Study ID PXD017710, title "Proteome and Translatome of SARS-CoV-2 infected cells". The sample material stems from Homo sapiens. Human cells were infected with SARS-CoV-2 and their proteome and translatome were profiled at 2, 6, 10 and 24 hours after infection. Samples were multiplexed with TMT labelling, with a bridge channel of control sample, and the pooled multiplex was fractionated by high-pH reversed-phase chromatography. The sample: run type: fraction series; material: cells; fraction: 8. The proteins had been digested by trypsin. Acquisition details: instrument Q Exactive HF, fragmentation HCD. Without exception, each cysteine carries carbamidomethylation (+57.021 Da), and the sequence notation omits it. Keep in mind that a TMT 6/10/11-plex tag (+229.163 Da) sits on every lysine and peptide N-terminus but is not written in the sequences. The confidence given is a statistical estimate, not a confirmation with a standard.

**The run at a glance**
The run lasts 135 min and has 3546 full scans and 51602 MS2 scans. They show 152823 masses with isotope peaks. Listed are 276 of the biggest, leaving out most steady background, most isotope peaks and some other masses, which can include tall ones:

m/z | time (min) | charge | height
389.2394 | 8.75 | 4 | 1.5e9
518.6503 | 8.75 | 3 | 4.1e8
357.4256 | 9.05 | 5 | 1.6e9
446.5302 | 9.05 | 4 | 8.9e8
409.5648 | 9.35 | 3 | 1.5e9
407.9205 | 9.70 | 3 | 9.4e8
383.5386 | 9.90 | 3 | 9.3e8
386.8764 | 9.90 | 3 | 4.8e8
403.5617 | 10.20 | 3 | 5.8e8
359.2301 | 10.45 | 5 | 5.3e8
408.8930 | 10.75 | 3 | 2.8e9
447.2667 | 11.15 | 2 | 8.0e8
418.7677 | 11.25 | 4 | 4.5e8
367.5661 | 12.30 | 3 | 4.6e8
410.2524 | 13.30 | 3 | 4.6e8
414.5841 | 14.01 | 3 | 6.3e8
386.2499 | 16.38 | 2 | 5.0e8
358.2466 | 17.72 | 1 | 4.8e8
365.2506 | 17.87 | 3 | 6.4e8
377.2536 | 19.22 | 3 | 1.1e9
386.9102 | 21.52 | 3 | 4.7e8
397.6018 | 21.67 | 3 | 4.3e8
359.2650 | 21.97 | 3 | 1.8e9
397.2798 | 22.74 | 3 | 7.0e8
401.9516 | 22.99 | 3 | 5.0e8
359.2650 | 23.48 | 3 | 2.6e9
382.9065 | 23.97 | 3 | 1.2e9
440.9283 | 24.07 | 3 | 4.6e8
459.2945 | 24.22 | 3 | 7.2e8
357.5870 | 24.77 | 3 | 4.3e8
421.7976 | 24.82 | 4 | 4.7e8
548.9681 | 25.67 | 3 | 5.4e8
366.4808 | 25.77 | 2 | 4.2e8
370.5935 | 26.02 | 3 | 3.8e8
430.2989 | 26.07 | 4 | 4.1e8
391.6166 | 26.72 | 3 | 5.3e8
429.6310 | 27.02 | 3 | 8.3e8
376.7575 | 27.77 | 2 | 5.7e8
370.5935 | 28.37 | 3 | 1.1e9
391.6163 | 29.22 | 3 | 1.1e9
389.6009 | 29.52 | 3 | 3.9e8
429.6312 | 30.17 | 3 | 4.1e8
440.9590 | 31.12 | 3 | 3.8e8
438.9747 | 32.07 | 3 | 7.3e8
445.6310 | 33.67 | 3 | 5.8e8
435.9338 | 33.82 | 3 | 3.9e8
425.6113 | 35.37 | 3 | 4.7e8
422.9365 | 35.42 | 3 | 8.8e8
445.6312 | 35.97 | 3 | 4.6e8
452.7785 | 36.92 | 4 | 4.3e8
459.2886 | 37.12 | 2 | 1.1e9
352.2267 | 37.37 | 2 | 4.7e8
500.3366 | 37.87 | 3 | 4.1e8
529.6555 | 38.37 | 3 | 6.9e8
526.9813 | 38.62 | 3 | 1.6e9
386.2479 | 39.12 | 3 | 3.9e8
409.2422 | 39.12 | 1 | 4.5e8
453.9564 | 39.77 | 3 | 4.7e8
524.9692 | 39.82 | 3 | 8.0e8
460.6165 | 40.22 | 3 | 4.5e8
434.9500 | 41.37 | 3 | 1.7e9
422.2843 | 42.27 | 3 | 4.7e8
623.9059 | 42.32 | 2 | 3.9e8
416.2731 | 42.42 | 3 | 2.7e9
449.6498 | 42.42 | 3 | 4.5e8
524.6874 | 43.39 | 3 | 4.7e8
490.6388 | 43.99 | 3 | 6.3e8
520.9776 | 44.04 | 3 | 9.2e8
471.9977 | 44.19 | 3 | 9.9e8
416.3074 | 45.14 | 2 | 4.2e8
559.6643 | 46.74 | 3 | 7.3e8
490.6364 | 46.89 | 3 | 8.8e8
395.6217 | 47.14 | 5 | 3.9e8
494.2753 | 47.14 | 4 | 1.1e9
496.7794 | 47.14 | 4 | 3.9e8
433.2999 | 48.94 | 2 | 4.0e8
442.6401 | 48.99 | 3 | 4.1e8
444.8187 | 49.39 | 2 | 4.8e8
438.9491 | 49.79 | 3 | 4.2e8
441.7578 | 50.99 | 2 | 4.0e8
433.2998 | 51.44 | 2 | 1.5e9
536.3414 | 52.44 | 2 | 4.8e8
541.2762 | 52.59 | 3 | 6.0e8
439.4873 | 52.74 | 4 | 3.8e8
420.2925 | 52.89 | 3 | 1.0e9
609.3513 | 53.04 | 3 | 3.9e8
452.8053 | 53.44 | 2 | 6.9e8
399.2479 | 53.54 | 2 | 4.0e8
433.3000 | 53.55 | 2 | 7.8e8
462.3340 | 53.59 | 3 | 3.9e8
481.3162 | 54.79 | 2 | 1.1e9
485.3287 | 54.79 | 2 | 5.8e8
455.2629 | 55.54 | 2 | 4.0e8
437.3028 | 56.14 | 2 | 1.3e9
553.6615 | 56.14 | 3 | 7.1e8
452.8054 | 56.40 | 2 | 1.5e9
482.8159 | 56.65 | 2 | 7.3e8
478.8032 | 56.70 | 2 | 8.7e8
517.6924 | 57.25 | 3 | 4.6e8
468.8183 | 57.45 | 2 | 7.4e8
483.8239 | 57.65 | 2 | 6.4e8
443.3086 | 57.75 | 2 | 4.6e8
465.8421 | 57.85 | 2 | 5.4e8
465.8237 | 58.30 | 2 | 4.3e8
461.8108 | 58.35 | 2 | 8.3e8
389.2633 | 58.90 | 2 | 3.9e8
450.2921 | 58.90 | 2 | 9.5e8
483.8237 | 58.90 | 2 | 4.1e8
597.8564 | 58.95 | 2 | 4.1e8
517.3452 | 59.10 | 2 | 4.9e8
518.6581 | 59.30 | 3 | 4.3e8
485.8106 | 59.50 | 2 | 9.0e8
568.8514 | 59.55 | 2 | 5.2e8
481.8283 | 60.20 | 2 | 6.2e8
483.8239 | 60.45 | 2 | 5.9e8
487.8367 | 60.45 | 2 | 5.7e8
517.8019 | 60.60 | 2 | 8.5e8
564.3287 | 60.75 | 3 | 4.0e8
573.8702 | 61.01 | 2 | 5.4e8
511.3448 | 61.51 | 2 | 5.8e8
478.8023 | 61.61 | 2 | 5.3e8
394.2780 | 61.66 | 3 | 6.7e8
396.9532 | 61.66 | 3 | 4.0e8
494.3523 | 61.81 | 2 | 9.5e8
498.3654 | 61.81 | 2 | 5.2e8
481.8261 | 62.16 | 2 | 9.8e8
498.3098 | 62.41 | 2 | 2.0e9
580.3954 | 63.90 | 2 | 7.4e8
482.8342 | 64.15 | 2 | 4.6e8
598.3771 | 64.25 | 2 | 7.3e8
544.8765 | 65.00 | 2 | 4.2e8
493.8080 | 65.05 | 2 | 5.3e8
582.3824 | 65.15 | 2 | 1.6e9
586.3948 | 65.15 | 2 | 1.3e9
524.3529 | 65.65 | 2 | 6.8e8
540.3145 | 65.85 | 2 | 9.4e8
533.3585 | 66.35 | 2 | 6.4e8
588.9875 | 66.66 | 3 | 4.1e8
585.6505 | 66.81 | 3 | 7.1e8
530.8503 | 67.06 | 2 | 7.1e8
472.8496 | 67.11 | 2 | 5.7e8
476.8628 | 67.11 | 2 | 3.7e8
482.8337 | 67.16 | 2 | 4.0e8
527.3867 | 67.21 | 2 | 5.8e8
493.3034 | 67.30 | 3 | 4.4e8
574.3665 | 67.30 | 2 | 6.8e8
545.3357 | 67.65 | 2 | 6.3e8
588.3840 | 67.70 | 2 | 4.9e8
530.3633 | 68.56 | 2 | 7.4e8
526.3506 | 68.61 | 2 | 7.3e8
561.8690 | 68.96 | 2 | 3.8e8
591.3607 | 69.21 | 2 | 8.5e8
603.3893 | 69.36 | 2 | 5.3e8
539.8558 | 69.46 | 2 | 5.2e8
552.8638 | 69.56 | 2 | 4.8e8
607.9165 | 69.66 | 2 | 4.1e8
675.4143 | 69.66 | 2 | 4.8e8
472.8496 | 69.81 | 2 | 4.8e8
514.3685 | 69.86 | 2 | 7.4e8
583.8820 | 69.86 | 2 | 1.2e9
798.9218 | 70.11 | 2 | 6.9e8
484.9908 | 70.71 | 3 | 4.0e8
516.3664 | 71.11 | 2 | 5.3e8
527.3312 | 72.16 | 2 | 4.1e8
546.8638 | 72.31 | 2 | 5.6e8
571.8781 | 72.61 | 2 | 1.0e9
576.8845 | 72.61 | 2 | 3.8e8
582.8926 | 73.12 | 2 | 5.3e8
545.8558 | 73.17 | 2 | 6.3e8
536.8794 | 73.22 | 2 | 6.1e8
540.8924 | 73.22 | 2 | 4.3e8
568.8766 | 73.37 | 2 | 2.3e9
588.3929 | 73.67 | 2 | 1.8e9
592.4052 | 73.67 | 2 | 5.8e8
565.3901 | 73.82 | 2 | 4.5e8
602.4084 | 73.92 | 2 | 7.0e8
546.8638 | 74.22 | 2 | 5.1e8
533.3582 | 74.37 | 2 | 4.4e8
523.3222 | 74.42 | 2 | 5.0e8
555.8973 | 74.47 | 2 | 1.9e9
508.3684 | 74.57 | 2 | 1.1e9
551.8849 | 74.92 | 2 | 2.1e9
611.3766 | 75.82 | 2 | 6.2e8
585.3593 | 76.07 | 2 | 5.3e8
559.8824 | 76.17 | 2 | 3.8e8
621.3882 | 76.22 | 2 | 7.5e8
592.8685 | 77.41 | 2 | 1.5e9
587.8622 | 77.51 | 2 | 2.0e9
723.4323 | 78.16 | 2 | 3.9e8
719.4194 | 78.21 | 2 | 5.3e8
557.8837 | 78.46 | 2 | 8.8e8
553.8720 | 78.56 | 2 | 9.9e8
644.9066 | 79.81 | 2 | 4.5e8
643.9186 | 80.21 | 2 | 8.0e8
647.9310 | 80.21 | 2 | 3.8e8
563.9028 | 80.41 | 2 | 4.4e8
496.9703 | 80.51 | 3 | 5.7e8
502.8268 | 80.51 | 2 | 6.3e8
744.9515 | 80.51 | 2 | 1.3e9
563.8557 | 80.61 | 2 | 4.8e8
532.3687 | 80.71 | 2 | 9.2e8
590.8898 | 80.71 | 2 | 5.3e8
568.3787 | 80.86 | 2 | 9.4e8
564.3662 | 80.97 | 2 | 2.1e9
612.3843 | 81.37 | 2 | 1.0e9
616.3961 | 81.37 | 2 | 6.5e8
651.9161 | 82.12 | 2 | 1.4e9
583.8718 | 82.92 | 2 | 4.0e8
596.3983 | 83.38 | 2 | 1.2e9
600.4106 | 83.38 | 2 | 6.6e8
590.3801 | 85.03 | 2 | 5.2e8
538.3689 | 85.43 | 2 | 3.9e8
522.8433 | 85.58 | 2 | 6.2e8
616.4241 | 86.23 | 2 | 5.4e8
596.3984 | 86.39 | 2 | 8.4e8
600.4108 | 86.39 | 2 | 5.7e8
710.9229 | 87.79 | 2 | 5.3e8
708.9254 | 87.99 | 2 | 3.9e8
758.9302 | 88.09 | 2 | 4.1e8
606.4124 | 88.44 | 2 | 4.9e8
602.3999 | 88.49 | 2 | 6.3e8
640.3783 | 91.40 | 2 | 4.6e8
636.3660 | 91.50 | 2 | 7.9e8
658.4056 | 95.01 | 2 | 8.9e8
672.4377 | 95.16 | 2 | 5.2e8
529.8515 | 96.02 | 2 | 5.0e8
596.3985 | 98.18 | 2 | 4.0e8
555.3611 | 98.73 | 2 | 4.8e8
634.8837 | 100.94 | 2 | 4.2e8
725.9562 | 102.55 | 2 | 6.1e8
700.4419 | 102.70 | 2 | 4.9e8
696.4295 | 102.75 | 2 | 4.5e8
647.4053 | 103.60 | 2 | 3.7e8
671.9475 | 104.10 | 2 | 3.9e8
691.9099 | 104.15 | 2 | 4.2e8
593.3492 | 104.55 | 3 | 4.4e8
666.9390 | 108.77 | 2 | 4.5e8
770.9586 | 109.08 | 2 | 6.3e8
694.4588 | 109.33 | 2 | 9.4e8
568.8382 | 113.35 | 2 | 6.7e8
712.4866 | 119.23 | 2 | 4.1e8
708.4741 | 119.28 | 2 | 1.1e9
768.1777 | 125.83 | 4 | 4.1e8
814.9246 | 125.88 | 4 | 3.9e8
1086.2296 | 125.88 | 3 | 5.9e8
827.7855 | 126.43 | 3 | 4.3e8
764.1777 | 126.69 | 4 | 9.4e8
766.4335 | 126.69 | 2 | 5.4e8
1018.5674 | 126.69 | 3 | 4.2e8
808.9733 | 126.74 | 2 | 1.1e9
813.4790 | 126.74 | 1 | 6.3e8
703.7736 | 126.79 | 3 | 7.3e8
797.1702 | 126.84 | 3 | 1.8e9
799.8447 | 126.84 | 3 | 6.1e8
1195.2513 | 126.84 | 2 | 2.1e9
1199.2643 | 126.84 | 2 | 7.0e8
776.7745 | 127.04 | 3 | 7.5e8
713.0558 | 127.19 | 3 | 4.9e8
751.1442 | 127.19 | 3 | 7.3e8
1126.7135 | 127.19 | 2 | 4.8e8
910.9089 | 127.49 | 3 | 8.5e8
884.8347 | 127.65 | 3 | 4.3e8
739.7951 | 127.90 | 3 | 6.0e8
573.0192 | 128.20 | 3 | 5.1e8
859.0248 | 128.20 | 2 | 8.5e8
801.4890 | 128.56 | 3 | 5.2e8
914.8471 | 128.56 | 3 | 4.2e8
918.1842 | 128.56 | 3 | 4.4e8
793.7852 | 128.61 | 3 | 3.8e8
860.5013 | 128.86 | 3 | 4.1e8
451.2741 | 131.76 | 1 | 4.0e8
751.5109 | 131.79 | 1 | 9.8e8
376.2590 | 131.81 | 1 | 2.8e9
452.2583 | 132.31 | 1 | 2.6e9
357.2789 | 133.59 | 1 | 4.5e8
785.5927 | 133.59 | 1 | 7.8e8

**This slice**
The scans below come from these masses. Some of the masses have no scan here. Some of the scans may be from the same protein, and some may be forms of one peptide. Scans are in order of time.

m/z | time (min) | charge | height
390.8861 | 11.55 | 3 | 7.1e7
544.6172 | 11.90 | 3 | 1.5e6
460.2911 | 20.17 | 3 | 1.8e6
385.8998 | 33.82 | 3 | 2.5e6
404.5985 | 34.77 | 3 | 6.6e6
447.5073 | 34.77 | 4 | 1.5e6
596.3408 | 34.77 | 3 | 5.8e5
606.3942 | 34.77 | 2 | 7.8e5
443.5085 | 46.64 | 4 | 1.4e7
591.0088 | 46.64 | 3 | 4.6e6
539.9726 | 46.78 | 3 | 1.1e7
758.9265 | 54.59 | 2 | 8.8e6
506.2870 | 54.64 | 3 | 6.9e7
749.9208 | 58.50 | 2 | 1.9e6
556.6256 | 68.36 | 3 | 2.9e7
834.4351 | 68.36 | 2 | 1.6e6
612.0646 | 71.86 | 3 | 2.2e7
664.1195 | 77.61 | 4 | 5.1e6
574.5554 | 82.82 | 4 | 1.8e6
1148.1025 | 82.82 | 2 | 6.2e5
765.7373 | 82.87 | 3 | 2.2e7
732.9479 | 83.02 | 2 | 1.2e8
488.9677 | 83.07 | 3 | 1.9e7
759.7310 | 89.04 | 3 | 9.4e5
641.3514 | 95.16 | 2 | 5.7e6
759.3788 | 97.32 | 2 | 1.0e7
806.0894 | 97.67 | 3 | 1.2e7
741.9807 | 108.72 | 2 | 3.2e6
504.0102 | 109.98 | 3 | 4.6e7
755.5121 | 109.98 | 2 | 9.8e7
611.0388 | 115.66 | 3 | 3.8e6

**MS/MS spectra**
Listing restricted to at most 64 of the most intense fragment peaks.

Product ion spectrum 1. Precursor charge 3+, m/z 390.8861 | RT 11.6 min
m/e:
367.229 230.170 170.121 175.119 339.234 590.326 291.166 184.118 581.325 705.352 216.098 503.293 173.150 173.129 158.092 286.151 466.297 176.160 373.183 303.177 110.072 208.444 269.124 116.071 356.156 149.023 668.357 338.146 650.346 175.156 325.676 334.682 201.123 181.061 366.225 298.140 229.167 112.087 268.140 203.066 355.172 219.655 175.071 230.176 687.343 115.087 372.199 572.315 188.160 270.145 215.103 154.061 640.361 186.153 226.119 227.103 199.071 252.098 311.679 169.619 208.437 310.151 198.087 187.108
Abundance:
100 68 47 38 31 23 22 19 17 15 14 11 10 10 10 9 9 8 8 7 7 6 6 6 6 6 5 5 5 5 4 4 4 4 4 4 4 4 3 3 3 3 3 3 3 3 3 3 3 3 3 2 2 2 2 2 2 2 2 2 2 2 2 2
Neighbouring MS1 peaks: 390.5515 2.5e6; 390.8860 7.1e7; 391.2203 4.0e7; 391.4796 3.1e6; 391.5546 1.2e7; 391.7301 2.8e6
Putative peptide: HVDSLSQR
ID confidence: 99%
Other candidates: none found
Source protein: Septin-9 (SEPTIN9, Q9UHD8)
Peaks accounted for:
y1: 175.119
y2: 303.177
y4: 503.293
y5: 590.326
y6: 705.352
b1: 367.229
b1++: 184.118
b2: 466.297
b3: 581.325
b3++: 291.166
b4: 668.357
b4++: 334.682
y1-NH3: 158.092
y2-NH3: 286.151
y3-H2O: 372.199
y3-NH3: 373.183
y5-H2O: 572.315
y6-H2O: 687.343
b4-H2O: 650.346
b4-H2O++: 325.676
a1: 339.234
a4: 640.361
int SL-CO: 173.129
int DS-CO: 175.071
int VD-CO: 187.108
int SQ-H2O: 198.087
int SL: 201.123
int DS: 203.066
int VD: 215.103
int SQ: 216.098
imm(H): 110.072
imm(R-NH3): 112.087
intact tag: 230.170

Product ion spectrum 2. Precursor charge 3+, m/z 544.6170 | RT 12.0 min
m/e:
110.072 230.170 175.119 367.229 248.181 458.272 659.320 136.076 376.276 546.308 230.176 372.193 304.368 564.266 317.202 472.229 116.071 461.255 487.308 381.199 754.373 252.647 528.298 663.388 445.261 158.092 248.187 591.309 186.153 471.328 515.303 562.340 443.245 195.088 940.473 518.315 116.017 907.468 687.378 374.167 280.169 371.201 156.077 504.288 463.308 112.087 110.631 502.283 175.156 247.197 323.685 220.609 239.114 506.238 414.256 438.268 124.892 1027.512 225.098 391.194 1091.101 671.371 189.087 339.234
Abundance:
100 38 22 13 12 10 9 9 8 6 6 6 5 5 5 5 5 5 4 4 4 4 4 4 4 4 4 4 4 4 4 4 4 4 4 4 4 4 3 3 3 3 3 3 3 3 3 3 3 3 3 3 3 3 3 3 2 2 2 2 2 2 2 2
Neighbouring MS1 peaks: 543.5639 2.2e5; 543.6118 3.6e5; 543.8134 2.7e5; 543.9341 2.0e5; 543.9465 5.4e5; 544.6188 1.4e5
Putative peptide: HHTSSVYSISER
ID confidence: 99%
Other candidates: none found
Source protein: Dynamin-binding protein (DNMBP, Q6XZF7)
Peaks accounted for:
y1: 175.119
y3: 391.194
y5: 591.309
y6: 754.373
y8: 940.473
y9: 1027.512
b1: 367.229
b2: 504.288
b2++: 252.647
y1-NH3: 158.092
y3-NH3: 374.167
b5-H2O++: 381.199
a1: 339.234
int TS: 189.087
int HT: 239.114
imm(H): 110.072
imm(R-NH3): 112.087
imm(Y): 136.076
intact tag: 230.170

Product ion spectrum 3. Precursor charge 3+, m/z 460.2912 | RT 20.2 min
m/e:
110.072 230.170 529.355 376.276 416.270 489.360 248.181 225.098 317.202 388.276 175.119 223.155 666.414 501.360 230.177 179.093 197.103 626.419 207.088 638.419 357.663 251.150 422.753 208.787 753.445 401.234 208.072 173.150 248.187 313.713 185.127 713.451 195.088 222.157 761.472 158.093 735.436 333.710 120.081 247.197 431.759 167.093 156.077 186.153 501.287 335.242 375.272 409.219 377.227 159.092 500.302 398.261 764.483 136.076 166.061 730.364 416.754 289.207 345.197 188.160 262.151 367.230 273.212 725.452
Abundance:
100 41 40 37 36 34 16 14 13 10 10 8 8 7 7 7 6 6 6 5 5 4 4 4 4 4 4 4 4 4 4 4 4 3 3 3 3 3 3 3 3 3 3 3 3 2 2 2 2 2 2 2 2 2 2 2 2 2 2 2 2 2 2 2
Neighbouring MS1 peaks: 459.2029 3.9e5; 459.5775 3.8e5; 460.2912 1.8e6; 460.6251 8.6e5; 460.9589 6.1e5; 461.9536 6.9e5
Putative peptide: SVIHSHIK
ID confidence: 99%
Other candidates: none found
Source protein: Gamma-interferon-inducible protein 16 (IFI16, Q16666)
Peaks accounted for:
y1: 376.276
y2: 489.360
y3: 626.419
y3++: 313.713
y4: 713.451
b1: 317.202
b2: 416.270
b3: 529.355
b4: 666.414
b4++: 333.710
b5: 753.445
b5++: 377.227
y5-H2O++: 416.754
b2-H2O: 398.261
b5-H2O: 735.436
a1: 289.207
a2: 388.276
a3: 501.360
a4: 638.419
a5: 725.452
int HS-CO: 197.103
int HS-H2O: 207.088
int IH-CO: 223.155
int HS: 225.098
int IH: 251.150
imm(H): 110.072
intact tag: 230.170

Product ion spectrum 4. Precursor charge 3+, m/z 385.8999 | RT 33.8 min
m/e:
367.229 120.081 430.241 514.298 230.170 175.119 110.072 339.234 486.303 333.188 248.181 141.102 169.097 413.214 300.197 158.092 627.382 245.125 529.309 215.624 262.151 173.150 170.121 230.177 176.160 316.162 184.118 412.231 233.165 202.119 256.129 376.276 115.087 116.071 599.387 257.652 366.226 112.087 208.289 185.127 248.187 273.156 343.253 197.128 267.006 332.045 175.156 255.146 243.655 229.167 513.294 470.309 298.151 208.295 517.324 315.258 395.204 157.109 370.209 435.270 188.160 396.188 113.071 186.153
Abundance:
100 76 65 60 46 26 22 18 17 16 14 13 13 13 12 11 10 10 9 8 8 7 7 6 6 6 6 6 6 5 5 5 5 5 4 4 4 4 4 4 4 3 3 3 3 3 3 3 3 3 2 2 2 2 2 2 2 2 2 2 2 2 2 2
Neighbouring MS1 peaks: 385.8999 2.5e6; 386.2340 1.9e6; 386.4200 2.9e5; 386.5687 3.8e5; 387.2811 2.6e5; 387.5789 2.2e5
Putative peptide: HFIVPASR
ID confidence: 50%
Other candidates: HFLVPASR - 50%
Leucine and isoleucine cannot be told apart here.
Source protein: Centromere protein V (CENPV, Q7Z7K6) (or a close relative)
Peaks accounted for, assuming the first:
y1: 175.119
y2: 262.151
y3: 333.188
y4: 430.241
y4++: 215.624
y5: 529.309
b1: 367.229
b1++: 184.118
b2: 514.298
b2++: 257.652
b3: 627.382
y1-H2O: 157.109
y1-NH3: 158.092
y2-NH3: 245.125
y3-NH3: 316.162
y4-H2O: 412.231
y4-NH3: 413.214
a1: 339.234
a2: 486.303
a3: 599.387
int PA-CO: 141.102
int PA: 169.097
int VP: 197.128
int PAS: 256.129
imm(H): 110.072
imm(R-NH3): 112.087
imm(F): 120.081
intact tag: 230.170

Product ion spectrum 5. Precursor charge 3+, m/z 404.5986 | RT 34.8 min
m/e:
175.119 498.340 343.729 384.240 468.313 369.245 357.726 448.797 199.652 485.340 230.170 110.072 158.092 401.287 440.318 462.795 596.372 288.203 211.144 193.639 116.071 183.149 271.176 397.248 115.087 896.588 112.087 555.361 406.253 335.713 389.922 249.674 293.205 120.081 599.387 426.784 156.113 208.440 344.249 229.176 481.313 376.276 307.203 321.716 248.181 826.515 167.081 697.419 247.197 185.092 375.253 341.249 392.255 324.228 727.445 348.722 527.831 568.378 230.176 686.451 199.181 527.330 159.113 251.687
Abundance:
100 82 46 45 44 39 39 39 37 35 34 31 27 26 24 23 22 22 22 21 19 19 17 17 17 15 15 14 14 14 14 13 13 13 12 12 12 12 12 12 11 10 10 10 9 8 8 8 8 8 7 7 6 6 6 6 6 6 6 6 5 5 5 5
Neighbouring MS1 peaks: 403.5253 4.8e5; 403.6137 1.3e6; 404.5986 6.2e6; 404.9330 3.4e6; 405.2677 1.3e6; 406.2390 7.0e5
Putative peptide: RVQTPLLR
ID confidence: 99%
Other candidates: none found
Source protein: Septin-9 (SEPTIN9, Q9UHD8)
Peaks accounted for:
y1: 175.119
y2: 288.203
y3: 401.287
y4: 498.340
y4++: 249.674
y5: 599.387
y6: 727.445
y7: 826.515
b1++: 193.639
b2: 485.340
b3++: 307.203
b4++: 357.726
b5++: 406.253
b6++: 462.795
y1-NH3: 158.092
y2-NH3: 271.176
y4-NH3: 481.313
b2-NH3: 468.313
b3-NH3: 596.372
b4-NH3: 697.419
b4-H2O++: 348.722
b5-H2O++: 397.248
int PL-CO: 183.149
int PL: 211.144
int PLL: 324.228
imm(R-NH3): 112.087
intact tag: 230.170

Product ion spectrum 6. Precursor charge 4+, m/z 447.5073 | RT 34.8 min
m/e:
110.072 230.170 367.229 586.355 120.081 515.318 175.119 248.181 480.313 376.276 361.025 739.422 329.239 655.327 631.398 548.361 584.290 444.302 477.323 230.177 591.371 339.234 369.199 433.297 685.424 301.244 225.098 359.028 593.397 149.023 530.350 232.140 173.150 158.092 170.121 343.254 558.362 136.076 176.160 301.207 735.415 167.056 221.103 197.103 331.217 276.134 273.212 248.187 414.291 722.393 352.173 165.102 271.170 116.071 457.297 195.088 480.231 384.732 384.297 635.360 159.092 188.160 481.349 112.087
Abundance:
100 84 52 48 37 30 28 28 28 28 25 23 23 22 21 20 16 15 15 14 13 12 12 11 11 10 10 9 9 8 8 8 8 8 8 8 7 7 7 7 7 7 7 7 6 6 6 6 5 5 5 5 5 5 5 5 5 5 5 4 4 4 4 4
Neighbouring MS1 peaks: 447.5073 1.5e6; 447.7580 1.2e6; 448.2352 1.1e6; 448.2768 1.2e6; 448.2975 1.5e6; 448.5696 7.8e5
Putative peptide: HLLFQSHM(+15.99)ATK
ID confidence: 99%
Other candidates: none found
Source protein: Septin-10 (SEPTIN10, Q9P0V9)
Peaks accounted for:
y1: 376.276
y2: 477.323
y3: 548.361
b1: 367.229
b2: 480.313
b3: 593.397
y3-H2O: 530.350
y4-CH4SO: 631.398
a1: 339.234
imm(H): 110.072
imm(F): 120.081
intact tag: 230.170

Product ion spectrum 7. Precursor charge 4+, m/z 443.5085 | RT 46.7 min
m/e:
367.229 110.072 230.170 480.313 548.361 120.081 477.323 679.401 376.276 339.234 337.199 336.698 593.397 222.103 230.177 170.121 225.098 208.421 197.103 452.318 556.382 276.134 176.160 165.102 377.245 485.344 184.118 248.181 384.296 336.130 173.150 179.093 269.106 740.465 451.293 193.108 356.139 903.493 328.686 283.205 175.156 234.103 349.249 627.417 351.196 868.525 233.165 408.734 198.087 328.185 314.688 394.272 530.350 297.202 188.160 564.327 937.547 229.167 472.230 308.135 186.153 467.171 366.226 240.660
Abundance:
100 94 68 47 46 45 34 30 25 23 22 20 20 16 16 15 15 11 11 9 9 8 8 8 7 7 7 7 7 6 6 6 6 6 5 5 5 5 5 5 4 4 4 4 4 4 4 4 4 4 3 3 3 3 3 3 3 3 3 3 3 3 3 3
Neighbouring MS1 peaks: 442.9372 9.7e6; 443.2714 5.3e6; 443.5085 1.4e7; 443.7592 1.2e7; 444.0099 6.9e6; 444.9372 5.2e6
Compared with scan 6, this peptide measures about 16.00 Da lighter. Recurring here: that scan's b1, b2, b3, y1, y2 and y3.
Putative peptide: HLLFQSHMATK
ID confidence: 99%
Other candidates: none found
Source protein: Septin-10 (SEPTIN10, Q9P0V9)
Peaks accounted for:
y1: 376.276
y2: 477.323
y3: 548.361
y4: 679.401
y5++: 408.734
y6: 903.493
b1: 367.229
b1++: 184.118
b2: 480.313
b2++: 240.660
b3: 593.397
b3++: 297.202
b4: 740.465
b5: 868.525
y3-H2O: 530.350
b6-H2O: 937.547
a1: 339.234
a2: 452.318
int SH-CO: 197.103
int SH: 225.098
int HM: 269.106
int FQ: 276.134
int SHM: 356.139
imm(H): 110.072
imm(F): 120.081
intact tag: 230.170

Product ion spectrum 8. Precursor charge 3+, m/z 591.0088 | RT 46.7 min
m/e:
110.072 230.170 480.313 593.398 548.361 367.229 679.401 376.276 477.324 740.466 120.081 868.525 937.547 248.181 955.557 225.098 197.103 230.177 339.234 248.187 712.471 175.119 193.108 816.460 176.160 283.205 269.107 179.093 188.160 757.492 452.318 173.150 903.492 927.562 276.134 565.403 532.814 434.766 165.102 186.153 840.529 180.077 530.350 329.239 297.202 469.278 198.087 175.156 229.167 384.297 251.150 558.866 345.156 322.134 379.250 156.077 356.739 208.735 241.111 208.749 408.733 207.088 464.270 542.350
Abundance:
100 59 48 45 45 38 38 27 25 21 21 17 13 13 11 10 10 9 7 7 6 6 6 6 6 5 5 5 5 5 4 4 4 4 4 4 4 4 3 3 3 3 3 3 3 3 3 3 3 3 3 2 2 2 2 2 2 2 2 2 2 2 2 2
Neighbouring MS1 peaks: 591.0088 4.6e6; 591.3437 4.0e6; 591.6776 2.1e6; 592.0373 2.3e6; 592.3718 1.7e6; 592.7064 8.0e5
Same neutral mass as scan 7, at another charge and at about the same time. Shared peaks include that scan's b4, b5, y1, y2, y3, y4, y5++ and y6.
Putative peptide: HLLFQSHMATK
ID confidence: 99%
Other candidates: none found
Source protein: Septin-10 (SEPTIN10, Q9P0V9)
Peaks accounted for:
y1: 376.276
y2: 477.324
y3: 548.361
y4: 679.401
y5: 816.460
y5++: 408.733
y6: 903.492
b1: 367.229
b2: 480.313
b3: 593.398
b3++: 297.202
b4: 740.466
b5: 868.525
b5++: 434.766
b6: 955.557
y3-H2O: 530.350
b6-H2O: 937.547
b6-H2O++: 469.278
a1: 339.234
a2: 452.318
a3: 565.403
a4: 712.471
a5: 840.529
a6: 927.562
int SH-CO: 197.103
int SH-H2O: 207.088
int SH: 225.098
int HM-CO: 241.111
int HM: 269.107
int FQ: 276.134
imm(H): 110.072
imm(F): 120.081
intact tag: 230.170

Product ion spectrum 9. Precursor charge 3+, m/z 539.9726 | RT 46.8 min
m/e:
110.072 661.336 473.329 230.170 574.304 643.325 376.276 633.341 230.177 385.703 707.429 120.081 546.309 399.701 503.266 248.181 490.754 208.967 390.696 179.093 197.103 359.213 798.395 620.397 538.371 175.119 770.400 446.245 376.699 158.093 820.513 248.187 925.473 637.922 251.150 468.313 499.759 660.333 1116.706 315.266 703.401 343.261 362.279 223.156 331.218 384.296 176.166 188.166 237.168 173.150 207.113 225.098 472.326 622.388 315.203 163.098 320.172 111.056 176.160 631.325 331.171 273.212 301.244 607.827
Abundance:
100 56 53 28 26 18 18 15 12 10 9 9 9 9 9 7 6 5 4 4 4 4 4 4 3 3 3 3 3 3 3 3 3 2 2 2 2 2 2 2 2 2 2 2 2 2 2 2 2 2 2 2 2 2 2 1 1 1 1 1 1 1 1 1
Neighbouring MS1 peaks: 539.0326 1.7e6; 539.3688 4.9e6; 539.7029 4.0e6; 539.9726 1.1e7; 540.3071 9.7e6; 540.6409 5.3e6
Putative peptide: ESGASHLSFPK
ID confidence: 99%
Other candidates: none found
Source protein: BUD13 homolog (BUD13, Q9BRD0)
Peaks accounted for:
y1: 376.276
y2: 473.329
y2++: 237.168
y3: 620.397
y4: 707.429
y5: 820.513
b1: 359.213
b2: 446.245
b3: 503.266
b4: 574.304
b5: 661.336
b6: 798.395
b6++: 399.701
b8++: 499.759
b5-H2O: 643.325
b6-H2O++: 390.696
b8-H2O++: 490.754
a1: 331.218
a4: 546.309
a5: 633.341
a6: 770.400
int SH-CO: 197.103
int HL-CO: 223.156
int SH: 225.098
int HL: 251.150
imm(H): 110.072
imm(F): 120.081
intact tag: 230.170

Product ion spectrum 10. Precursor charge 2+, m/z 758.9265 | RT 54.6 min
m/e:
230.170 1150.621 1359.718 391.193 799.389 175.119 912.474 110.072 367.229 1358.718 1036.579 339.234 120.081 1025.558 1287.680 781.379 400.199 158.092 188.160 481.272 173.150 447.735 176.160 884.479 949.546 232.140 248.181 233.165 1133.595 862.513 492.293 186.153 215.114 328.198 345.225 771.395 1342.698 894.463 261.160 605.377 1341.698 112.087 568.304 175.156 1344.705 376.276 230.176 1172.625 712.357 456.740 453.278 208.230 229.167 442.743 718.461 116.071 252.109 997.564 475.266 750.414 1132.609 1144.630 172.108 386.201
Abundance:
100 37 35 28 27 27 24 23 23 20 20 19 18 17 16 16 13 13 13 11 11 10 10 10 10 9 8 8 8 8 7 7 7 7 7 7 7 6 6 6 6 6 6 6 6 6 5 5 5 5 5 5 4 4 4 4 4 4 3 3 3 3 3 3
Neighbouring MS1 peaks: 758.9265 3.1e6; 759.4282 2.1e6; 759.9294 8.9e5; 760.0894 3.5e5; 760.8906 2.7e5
Putative peptide: HNSSGSILFLGR
ID confidence: 99%
Other candidates: none found
Source protein: Leukocyte elastase inhibitor (SERPINB1, P30740)
Peaks accounted for:
y1: 175.119
y2: 232.140
y3: 345.225
y4: 492.293
y5: 605.377
y6: 718.461
y8: 862.513
y9: 949.546
y10: 1036.579
y11: 1150.621
b1: 367.229
b2: 481.272
b3: 568.304
b5: 712.357
b6: 799.389
b6++: 400.199
b7: 912.474
b7++: 456.740
b8: 1025.558
b9: 1172.625
y1-NH3: 158.092
y2-NH3: 215.114
y3-NH3: 328.198
y4-NH3: 475.266
y11-H2O: 1132.609
y11-NH3: 1133.595
b6-H2O: 781.379
b6-H2O++: 391.193
b7-H2O: 894.463
b7-H2O++: 447.735
a1: 339.234
a2: 453.278
a6: 771.395
a7: 884.479
a8: 997.564
a9: 1144.630
prec-NH3++: 750.414
int LF-CO: 233.165
int LF: 261.160
imm(H): 110.072
imm(R-NH3): 112.087
imm(F): 120.081
intact tag: 230.170

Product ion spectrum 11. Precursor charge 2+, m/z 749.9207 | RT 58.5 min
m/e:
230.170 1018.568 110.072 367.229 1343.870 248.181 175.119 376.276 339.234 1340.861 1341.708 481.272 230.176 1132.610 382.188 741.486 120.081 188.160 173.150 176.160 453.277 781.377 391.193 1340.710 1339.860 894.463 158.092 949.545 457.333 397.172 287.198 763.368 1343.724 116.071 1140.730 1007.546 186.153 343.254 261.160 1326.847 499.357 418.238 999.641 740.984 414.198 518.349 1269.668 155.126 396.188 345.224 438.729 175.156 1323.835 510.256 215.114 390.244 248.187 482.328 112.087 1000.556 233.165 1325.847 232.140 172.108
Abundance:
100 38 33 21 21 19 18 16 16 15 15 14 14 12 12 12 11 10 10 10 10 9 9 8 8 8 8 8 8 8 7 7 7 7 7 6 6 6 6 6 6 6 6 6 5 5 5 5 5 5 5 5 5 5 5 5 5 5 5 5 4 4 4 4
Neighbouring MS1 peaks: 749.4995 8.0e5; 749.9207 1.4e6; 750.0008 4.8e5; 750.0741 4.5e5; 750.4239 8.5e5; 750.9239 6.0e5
Against scan 10, the neutral mass is about 18.01 Da lighter. Recurring here: that scan's b1, b2, y1, y2, y3 and y9. Moved by the same mass, divided by the ion's charge: that scan's b6 to 781.377, b6++ to 391.193, b7 to 894.463, b8 to 1007.546, y10 to 1018.568.
Putative peptide: HNS(-18.01)SGSILFLGR
ID confidence: 80%
Other candidates: HNSS(-18.01)GSILFLGR - 5%; HNSSGS(-18.01)ILFLGR - 5%
Same sequence; the site is what is uncertain.
Source protein: Leukocyte elastase inhibitor (SERPINB1, P30740)
Peaks accounted for, assuming the first:
y1: 175.119
y2: 232.140
y3: 345.224
y9: 949.545
y10: 1018.568
y11: 1132.610
b1: 367.229
b2: 481.272
b6: 781.377
b6++: 391.193
b7: 894.463
b8: 1007.546
y1-NH3: 158.092
y2-NH3: 215.114
y10-H2O: 1000.556
b6-H2O: 763.368
b6-H2O++: 382.188
b7-H2O++: 438.729
a1: 339.234
a2: 453.277
imm(H): 110.072
imm(R-NH3): 112.087
imm(F): 120.081
intact tag: 230.170

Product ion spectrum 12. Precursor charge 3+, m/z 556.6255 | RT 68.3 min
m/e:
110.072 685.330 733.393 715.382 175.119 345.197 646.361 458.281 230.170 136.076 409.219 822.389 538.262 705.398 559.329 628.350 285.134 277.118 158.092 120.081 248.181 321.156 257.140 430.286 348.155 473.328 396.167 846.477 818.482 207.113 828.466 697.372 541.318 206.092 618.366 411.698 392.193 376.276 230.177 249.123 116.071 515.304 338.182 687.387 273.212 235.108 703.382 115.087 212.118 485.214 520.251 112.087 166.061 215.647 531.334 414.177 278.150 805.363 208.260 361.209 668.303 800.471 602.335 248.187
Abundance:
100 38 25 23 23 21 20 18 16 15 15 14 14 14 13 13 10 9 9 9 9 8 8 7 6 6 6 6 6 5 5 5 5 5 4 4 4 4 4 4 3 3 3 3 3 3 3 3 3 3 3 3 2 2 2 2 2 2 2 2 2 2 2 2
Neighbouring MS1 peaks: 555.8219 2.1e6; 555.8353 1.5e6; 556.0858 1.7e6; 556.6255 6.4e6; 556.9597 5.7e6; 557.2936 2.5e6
Putative peptide: DITSSIHFEAYR
ID confidence: 99%
Other candidates: none found
Source protein: Septin-9 (SEPTIN9, Q9UHD8)
Peaks accounted for:
y1: 175.119
y2: 338.182
y3: 409.219
y4: 538.262
y5: 685.330
y6: 822.389
y6++: 411.698
b1: 345.197
b2: 458.281
b3: 559.329
b4: 646.361
b5: 733.393
b6: 846.477
y1-NH3: 158.092
y2-NH3: 321.156
y3-NH3: 392.193
y4-H2O: 520.251
y5-NH3: 668.303
y6-NH3: 805.363
b3-H2O: 541.318
b4-H2O: 628.350
b5-H2O: 715.382
b6-H2O: 828.466
a2: 430.286
a3: 531.334
a4: 618.366
a5: 705.398
a6: 818.482
int AY-CO: 207.113
int AY: 235.108
int FE-CO: 249.123
int HF-CO: 257.140
int FE: 277.118
int HF: 285.134
int FEA: 348.155
int HFE-H2O: 396.167
int HFE: 414.177
int HFEA: 485.214
imm(H): 110.072
imm(R-NH3): 112.087
imm(F): 120.081
imm(Y): 136.076
intact tag: 230.170

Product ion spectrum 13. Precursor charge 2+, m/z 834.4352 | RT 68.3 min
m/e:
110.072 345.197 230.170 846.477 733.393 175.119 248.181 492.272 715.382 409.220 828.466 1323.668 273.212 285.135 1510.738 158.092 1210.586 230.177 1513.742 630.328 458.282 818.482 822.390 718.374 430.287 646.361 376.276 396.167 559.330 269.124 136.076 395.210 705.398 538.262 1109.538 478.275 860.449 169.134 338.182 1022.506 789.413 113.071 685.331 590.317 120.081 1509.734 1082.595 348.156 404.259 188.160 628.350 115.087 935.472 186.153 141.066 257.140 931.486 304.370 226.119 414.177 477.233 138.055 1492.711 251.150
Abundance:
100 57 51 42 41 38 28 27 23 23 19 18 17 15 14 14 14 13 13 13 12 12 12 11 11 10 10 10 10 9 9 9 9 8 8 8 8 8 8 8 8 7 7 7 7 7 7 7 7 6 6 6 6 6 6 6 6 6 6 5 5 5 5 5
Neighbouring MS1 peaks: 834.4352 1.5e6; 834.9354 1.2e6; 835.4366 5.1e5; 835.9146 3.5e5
The same neutral mass as scan 12, in a different charge state and at about the same time. Shared peaks include scan 12's b5, b6, y1, y2, y3, y4, y5 and y6.
Putative peptide: DITSSIHFEAYR
ID confidence: 99%
Other candidates: none found
Source protein: Septin-9 (SEPTIN9, Q9UHD8)
Peaks accounted for:
y1: 175.119
y2: 338.182
y3: 409.220
y4: 538.262
y5: 685.331
y6: 822.390
y7: 935.472
y8: 1022.506
y9: 1109.538
y10: 1210.586
y11: 1323.668
b1: 345.197
b2: 458.282
b3: 559.330
b4: 646.361
b5: 733.393
b6: 846.477
b7++: 492.272
b9++: 630.328
y1-NH3: 158.092
b4-H2O: 628.350
b5-H2O: 715.382
b6-H2O: 828.466
a2: 430.287
a5: 705.398
a6: 818.482
int IH: 251.150
int HF-CO: 257.140
int HF: 285.135
int FEA: 348.156
int HFE-H2O: 396.167
int HFE: 414.177
imm(H): 110.072
imm(F): 120.081
imm(Y): 136.076
intact tag: 230.170

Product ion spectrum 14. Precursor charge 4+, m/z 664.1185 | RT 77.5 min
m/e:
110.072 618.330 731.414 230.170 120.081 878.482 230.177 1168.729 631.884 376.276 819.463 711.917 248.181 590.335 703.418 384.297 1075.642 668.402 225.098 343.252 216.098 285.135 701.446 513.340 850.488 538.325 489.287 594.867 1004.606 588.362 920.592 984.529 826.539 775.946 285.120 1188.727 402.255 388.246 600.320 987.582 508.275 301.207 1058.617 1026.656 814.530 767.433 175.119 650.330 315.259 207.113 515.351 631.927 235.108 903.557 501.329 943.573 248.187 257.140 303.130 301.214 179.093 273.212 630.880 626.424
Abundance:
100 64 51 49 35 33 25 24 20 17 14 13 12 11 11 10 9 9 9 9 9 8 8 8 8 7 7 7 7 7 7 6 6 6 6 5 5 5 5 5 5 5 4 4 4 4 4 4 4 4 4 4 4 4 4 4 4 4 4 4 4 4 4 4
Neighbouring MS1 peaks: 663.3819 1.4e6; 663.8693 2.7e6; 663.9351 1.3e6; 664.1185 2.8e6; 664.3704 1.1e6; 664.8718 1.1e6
Putative peptide: ATSEIFHSQSFLATGSNLRK as its M+1 isotope
ID confidence: 99%
Other candidates: none found
Source protein: Septin-10 (SEPTIN10, Q9P0V9)
Peaks accounted for:
y1: 376.276
y6: 903.557
y7: 1004.606
y8: 1075.642
y8++: 538.325
y9: 1188.727
y9++: 594.867
y10++: 668.402
y11++: 711.917
y12++: 775.946
y13++: 819.463
b1: 301.207
b2: 402.255
b3: 489.287
b4: 618.330
b5: 731.414
b6: 878.482
b7++: 508.275
y2-NH3: 515.351
y7-NH3: 987.582
y8-NH3: 1058.617
y12-NH3++: 767.433
b4-H2O: 600.320
b10-H2O++: 650.330
a1: 273.212
a4: 590.335
a5: 703.418
a6: 850.488
int SF-CO: 207.113
int SQ: 216.098
int HS: 225.098
int SF: 235.108
int FH-CO: 257.140
int SQS-H2O: 285.120
int FH: 285.135
int SQS: 303.130
imm(H): 110.072
imm(F): 120.081
intact tag: 230.170

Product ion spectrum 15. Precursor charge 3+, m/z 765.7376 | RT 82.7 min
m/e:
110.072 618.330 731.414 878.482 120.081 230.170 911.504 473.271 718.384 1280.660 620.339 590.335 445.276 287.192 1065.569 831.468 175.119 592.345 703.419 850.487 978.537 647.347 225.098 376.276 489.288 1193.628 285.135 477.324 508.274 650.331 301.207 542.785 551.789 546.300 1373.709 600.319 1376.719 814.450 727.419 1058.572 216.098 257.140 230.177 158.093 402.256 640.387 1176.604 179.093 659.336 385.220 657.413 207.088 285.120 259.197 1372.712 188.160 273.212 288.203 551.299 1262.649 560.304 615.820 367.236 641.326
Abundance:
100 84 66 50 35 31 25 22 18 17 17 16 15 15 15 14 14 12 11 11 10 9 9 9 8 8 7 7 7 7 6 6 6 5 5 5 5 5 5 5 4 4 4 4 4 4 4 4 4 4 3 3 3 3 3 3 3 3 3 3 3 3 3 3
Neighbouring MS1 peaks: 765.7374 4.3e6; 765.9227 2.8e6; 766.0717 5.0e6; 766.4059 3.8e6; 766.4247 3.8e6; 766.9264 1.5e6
Putative peptide: ATSEIFHSQSFLATGSNLR
ID confidence: 99%
Other candidates: none found
Source protein: Septin-10 (SEPTIN10, Q9P0V9)
Peaks accounted for:
y1: 175.119
y2: 288.203
y5: 546.300
y6: 647.347
y7: 718.384
y8: 831.468
y9: 978.537
y10: 1065.569
y11: 1193.628
y12: 1280.660
b1: 301.207
b2: 402.256
b3: 489.288
b4: 618.330
b5: 731.414
b6: 878.482
b7++: 508.274
b8++: 551.789
b9++: 615.820
b10++: 659.336
y1-NH3: 158.093
y3-NH3: 385.220
y11-NH3: 1176.604
y12-H2O: 1262.649
b4-H2O: 600.319
b8-H2O++: 542.785
b10-H2O++: 650.331
a1: 273.212
a4: 590.335
a5: 703.419
a6: 850.487
int HS-H2O: 207.088
int SQ: 216.098
int HS: 225.098
int FH-CO: 257.140
int FH: 285.135
imm(H): 110.072
imm(F): 120.081
intact tag: 230.170

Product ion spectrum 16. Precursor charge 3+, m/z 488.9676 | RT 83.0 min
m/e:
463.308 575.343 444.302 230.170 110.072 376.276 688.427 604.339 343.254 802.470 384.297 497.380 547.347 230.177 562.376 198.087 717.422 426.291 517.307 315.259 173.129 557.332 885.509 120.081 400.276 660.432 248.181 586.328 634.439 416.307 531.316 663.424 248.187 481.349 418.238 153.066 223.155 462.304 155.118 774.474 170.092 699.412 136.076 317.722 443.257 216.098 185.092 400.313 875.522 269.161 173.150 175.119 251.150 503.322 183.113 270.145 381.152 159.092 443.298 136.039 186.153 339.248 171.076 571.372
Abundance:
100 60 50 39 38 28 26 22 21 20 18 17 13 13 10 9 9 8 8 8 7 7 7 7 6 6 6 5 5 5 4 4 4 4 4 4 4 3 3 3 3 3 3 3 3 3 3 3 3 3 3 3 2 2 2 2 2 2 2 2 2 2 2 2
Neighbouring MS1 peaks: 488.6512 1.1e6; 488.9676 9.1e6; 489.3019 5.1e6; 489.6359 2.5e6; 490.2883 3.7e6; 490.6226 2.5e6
Putative peptide: LTMLNTVSK
ID confidence: 99%
Other candidates: none found
Source protein: Endophilin-A2 (SH3GL1, Q99961)
Peaks accounted for:
y1: 376.276
y2: 463.308
y3: 562.376
y4: 663.424
b1: 343.254
b2: 444.302
b3: 575.343
b4: 688.427
b5: 802.470
y2-H2O++: 223.155
b2-H2O: 426.291
b3-H2O: 557.332
b6-H2O: 885.509
a1: 315.259
a2: 416.307
a3: 547.347
a4: 660.432
a5: 774.474
int NT-H2O: 198.087
int NT: 216.098
intact tag: 230.170

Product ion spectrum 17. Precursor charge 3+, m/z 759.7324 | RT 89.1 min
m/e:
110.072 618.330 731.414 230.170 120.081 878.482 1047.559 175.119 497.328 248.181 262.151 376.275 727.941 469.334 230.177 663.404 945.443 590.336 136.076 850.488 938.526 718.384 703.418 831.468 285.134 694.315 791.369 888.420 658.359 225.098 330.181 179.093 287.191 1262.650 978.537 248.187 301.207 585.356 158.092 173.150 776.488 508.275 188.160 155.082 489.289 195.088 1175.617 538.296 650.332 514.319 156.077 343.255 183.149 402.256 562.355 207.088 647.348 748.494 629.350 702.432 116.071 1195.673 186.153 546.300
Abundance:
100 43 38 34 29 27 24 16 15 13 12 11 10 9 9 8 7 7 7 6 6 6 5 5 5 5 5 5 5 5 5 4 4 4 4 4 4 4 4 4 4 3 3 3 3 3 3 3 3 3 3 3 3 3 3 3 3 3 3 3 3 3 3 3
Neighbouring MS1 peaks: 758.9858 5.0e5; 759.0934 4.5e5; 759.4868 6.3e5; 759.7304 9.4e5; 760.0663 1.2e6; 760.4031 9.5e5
Against scan 15, the neutral mass is about 18.02 Da lighter. Shared peaks include that scan's b6, b7++, y1, y5, y6, y7, y8 and y9. Shifted by that mass, divided by the ion's charge: that scan's b10++ to 650.332, y10 to 1047.559, y11 to 1175.617, y12 to 1262.650.
Putative peptide: ATSEIFHSQS(-18.01)FLATGSNLR
ID confidence: 90%
Other candidates: none found
Source protein: Septin-10 (SEPTIN10, Q9P0V9)
Peaks accounted for:
y1: 175.119
y5: 546.300
y6: 647.348
y7: 718.384
y8: 831.468
y9: 978.537
y10: 1047.559
y11: 1175.617
y12: 1262.650
b1: 301.207
b2: 402.256
b3: 489.289
b4: 618.330
b5: 731.414
b6: 878.482
b7++: 508.275
b10++: 650.332
y1-NH3: 158.092
a4: 590.336
a5: 703.418
a6: 850.488
int HS-H2O: 207.088
int HS: 225.098
int FH: 285.134
int S(-18.01)FL: 330.181
imm(H): 110.072
imm(F): 120.081
intact tag: 230.170

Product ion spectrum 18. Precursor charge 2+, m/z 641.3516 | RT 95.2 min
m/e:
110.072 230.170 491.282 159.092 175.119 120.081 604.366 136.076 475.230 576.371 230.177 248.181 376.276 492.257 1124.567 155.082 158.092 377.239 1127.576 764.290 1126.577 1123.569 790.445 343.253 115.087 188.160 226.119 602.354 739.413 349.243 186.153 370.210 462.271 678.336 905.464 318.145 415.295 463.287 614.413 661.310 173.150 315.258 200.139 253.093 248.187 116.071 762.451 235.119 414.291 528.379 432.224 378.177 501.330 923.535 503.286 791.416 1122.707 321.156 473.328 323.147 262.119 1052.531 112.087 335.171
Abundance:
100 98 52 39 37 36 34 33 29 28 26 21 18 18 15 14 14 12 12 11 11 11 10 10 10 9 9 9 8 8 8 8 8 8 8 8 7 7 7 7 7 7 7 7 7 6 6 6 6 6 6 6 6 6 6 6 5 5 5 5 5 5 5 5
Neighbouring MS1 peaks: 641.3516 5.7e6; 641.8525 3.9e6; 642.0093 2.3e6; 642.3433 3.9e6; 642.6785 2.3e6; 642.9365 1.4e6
Putative peptide: FNIWPGYR
ID confidence: 99%
Other candidates: none found
Source protein: BUD13 homolog (BUD13, Q9BRD0)
Peaks accounted for:
y1: 175.119
y4: 492.257
y5: 678.336
y6: 791.416
y7: 905.464
b1: 377.239
b2: 491.282
b3: 604.366
b4: 790.445
y1-NH3: 158.092
y2-NH3: 321.156
y3-NH3: 378.177
y4-NH3: 475.230
y5-NH3: 661.310
a1: 349.243
a2: 463.287
a3: 576.371
a4: 762.451
int PG: 155.082
int PGY: 318.145
imm(R-NH3): 112.087
imm(F): 120.081
imm(Y): 136.076
imm(W): 159.092
intact tag: 230.170

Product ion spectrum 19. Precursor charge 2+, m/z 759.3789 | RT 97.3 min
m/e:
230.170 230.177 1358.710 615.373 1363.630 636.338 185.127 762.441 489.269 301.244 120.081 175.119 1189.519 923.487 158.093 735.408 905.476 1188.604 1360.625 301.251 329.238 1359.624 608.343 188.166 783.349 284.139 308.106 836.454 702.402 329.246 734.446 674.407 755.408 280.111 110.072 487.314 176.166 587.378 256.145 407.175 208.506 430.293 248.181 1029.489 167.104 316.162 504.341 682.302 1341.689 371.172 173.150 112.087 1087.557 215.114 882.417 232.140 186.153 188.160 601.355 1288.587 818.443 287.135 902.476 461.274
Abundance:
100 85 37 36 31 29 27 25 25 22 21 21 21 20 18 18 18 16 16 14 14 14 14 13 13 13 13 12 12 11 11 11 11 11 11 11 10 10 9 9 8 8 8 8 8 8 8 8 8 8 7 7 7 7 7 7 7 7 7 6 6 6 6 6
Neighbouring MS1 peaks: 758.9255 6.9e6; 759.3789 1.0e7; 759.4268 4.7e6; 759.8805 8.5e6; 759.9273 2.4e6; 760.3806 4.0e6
Putative peptide: VCFVTSMMTGR
ID confidence: 99%
Other candidates: none found
Source protein: Retrotransposon-derived protein PEG10 (PEG10, Q86TG7)
Peaks accounted for:
y1: 175.119
y2: 232.140
y6: 682.302
y7: 783.349
y8: 882.417
y9: 1029.489
y10: 1189.519
b1: 329.238
b2: 489.269
b3: 636.338
b4: 735.408
b5: 836.454
b6: 923.487
y1-NH3: 158.093
y2-NH3: 215.114
y3-NH3: 316.162
b5-H2O: 818.443
b6-H2O: 905.476
a1: 301.244
a2: 461.274
a3: 608.343
int CFV: 407.175
imm(R-NH3): 112.087
imm(F): 120.081
intact tag: 230.170

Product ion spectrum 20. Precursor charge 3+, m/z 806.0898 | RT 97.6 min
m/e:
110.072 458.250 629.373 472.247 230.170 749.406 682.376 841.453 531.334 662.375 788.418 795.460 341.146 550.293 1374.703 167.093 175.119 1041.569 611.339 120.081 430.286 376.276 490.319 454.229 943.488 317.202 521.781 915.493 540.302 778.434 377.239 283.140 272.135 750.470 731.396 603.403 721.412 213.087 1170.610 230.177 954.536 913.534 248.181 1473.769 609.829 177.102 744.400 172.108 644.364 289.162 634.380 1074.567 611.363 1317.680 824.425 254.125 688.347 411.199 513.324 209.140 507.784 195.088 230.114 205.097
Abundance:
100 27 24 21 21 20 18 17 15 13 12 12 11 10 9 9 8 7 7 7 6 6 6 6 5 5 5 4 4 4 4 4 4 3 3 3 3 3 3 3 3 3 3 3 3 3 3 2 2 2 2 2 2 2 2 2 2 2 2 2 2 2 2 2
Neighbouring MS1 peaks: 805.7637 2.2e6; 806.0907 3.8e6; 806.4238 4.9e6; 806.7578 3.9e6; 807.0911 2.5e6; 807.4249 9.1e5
Putative peptide: SLTMSGHVGFESLPDQLVNR
ID confidence: 99%
Other candidates: none found
Source protein: Septin-10 (SEPTIN10, Q9P0V9)
Peaks accounted for:
y1: 175.119
y2: 289.162
y5: 629.373
y6: 744.400
y7: 841.453
y8: 954.536
y9: 1041.569
y10: 1170.610
y11: 1317.680
y12: 1374.703
y13: 1473.769
b1: 317.202
b2: 430.286
b3: 531.334
b4: 662.375
b5: 749.406
b7: 943.488
b7++: 472.247
b8++: 521.781
b9++: 550.293
b11++: 688.347
y2-NH3: 272.135
y7-NH3: 824.425
b3-H2O: 513.324
b4-H2O: 644.364
b5-H2O: 731.396
a4: 634.380
a5: 721.412
a7: 915.493
int GH-CO: 167.093
int GF-CO: 177.102
int GH: 195.088
int GF: 205.097
int PD: 213.087
int PDQ: 341.146
int LPDQ: 454.229
imm(H): 110.072
imm(F): 120.081
intact tag: 230.170

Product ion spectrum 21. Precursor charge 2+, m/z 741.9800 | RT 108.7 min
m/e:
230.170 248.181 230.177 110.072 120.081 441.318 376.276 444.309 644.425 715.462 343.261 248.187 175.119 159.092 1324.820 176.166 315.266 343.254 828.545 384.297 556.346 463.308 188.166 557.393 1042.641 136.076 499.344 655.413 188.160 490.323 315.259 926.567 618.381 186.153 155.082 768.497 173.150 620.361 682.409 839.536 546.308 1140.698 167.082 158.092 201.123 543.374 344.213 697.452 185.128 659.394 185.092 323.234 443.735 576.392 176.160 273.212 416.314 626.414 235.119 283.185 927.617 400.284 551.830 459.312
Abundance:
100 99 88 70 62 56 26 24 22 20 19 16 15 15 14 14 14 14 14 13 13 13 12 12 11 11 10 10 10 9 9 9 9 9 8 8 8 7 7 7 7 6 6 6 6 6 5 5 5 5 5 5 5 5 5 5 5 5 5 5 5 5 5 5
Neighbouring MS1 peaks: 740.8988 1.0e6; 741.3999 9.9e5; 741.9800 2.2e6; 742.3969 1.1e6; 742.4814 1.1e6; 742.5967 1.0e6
Putative peptide: no confident match

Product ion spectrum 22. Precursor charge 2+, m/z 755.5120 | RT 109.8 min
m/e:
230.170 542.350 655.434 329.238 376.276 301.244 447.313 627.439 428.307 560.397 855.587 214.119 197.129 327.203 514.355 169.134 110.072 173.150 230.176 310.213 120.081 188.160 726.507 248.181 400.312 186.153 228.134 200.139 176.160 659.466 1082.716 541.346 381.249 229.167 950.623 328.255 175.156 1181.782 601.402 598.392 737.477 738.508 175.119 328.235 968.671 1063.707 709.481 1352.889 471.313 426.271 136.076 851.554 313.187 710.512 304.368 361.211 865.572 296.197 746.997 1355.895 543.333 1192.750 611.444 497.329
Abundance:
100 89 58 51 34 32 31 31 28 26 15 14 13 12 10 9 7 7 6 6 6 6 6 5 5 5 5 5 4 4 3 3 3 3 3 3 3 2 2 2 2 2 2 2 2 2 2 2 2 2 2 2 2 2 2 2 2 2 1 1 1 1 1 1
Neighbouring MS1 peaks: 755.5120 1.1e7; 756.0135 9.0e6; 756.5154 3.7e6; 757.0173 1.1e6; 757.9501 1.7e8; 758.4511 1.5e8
Putative peptide: VVNIVPVIAK
ID confidence: 99%
Other candidates: none found
Source protein: Septin-9 (SEPTIN9, Q9UHD8)
Peaks accounted for:
y1: 376.276
y2: 447.313
y3: 560.397
y4: 659.466
y6: 855.587
y7: 968.671
y8: 1082.716
y9: 1181.782
b1: 329.238
b2: 428.307
b3: 542.350
b4: 655.434
b6: 851.554
b7: 950.623
b8: 1063.707
b5-NH3: 737.477
a1: 301.244
a2: 400.312
a3: 514.355
a4: 627.439
prec-NH3++: 746.997
int VP-CO: 169.134
int VP: 197.129
int NI-CO: 200.139
int VN: 214.119
int NI: 228.134
int VPV: 296.197
int IVP: 310.213
int VNI: 327.203
int PVIA: 381.249
int VNIV: 426.271
intact tag: 230.170

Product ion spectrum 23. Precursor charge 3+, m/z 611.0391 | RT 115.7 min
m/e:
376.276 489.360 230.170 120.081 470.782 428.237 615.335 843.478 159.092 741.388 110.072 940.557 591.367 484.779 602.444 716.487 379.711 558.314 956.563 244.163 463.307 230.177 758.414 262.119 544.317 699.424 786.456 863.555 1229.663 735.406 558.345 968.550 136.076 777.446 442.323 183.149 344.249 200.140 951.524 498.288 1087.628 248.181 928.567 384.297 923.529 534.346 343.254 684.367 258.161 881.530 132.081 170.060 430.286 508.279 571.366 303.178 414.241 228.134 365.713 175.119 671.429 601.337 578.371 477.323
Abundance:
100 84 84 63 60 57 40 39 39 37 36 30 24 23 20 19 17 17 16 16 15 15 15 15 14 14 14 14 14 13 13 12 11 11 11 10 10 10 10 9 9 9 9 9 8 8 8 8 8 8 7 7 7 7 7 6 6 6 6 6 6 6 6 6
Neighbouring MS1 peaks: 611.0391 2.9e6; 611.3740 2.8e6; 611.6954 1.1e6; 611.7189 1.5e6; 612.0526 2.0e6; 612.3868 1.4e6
Putative peptide: REWGPIFNILK
ID confidence: 99%
Other candidates: none found
Source protein: LINE-1 retrotransposable element ORF1 protein (L1RE1, Q9UN81)
Peaks accounted for:
y1: 376.276
y2: 489.360
y3: 602.444
y4: 716.487
y5: 863.555
b2++: 258.161
b4: 758.414
b4++: 379.711
b5++: 428.237
b6: 968.550
b6++: 484.779
b7++: 558.314
b8: 1229.663
b8++: 615.335
b2-NH3: 498.288
b3-NH3: 684.367
b4-NH3: 741.388
b6-NH3: 951.524
a6: 940.557
int NI-CO: 200.140
int NI: 228.134
int FN: 262.119
imm(F): 120.081
imm(W): 159.092
intact tag: 230.170
Further peaks fit a co-eluting peptide: SIQLDGLVWGASK, 3+, precursor 611.36. Ions: b2 430.286, y2 463.307, y3 534.346, b3 558.345, y4 591.367, b4 671.429, y5 777.446, b5 786.456, b6 843.478, b7 956.563

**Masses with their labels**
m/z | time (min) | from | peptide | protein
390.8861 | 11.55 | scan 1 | HVDSLSQR | SEPTIN9
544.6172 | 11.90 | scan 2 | HHTSSVYSISER | DNMBP
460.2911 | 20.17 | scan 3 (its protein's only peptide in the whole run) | SVIHSHIK | IFI16 (rests on one peptide)
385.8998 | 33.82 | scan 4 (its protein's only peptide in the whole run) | HFIVPASR (I or L uncertain) | CENPV (or a close relative) (rests on one peptide)
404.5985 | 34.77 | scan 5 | RVQTPLLR | SEPTIN9
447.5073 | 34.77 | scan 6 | HLLFQSHM(+15.99)ATK | SEPTIN10
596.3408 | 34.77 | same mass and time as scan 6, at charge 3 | HLLFQSHM(+15.99)ATK | SEPTIN10
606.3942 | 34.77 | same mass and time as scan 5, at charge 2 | RVQTPLLR | SEPTIN9
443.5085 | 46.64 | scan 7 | HLLFQSHMATK | SEPTIN10
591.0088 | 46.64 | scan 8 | HLLFQSHMATK | SEPTIN10
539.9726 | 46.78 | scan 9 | ESGASHLSFPK | BUD13
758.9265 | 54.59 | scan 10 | HNSSGSILFLGR | SERPINB1
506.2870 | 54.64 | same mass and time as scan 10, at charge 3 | HNSSGSILFLGR | SERPINB1
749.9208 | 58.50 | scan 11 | HNS(-18.01)SGSILFLGR (site uncertain) | SERPINB1
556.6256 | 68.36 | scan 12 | DITSSIHFEAYR | SEPTIN9
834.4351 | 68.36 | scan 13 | DITSSIHFEAYR | SEPTIN9
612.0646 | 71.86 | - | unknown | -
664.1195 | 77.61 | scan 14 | ATSEIFHSQSFLATGSNLRK as its M+1 isotope | SEPTIN10
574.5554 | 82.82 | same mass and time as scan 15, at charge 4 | ATSEIFHSQSFLATGSNLR | SEPTIN10
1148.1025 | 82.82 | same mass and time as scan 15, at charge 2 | ATSEIFHSQSFLATGSNLR | SEPTIN10
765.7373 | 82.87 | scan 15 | ATSEIFHSQSFLATGSNLR | SEPTIN10
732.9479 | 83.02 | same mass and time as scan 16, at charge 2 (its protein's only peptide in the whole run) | LTMLNTVSK | SH3GL1 (rests on one peptide)
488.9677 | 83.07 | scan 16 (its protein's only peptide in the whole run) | LTMLNTVSK | SH3GL1 (rests on one peptide)
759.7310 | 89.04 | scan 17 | ATSEIFHSQS(-18.01)FLATGSNLR | SEPTIN10
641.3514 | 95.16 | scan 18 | FNIWPGYR | BUD13
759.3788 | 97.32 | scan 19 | VCFVTSMMTGR | PEG10
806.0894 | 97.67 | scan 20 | SLTMSGHVGFESLPDQLVNR | SEPTIN10
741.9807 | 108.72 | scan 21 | unknown | -
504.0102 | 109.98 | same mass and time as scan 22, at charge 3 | VVNIVPVIAK | SEPTIN9
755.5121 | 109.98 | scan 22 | VVNIVPVIAK | SEPTIN9
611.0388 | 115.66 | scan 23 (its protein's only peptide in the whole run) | REWGPIFNILK | L1RE1 (rests on one peptide)

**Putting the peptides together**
- Scans 1, 5, 12, 13 and 22: 4 peptides of Septin-9 (SEPTIN9, Q9UHD8). These scans cover residues 46-53, 77-84, 436-445 and 550-561 of its 586 residues.
- Scans 6, 7, 8, 14, 15, 17 and 20: 4 peptides of Septin-10 (SEPTIN10, Q9P0V9). These scans cover residues 9-19, 40-59 and 425-444 of its 454 residues.
- Scans 9 and 18: 2 peptides of BUD13 homolog (BUD13, Q9BRD0). These scans cover residues 304-314 and 576-583 of its 619 residues.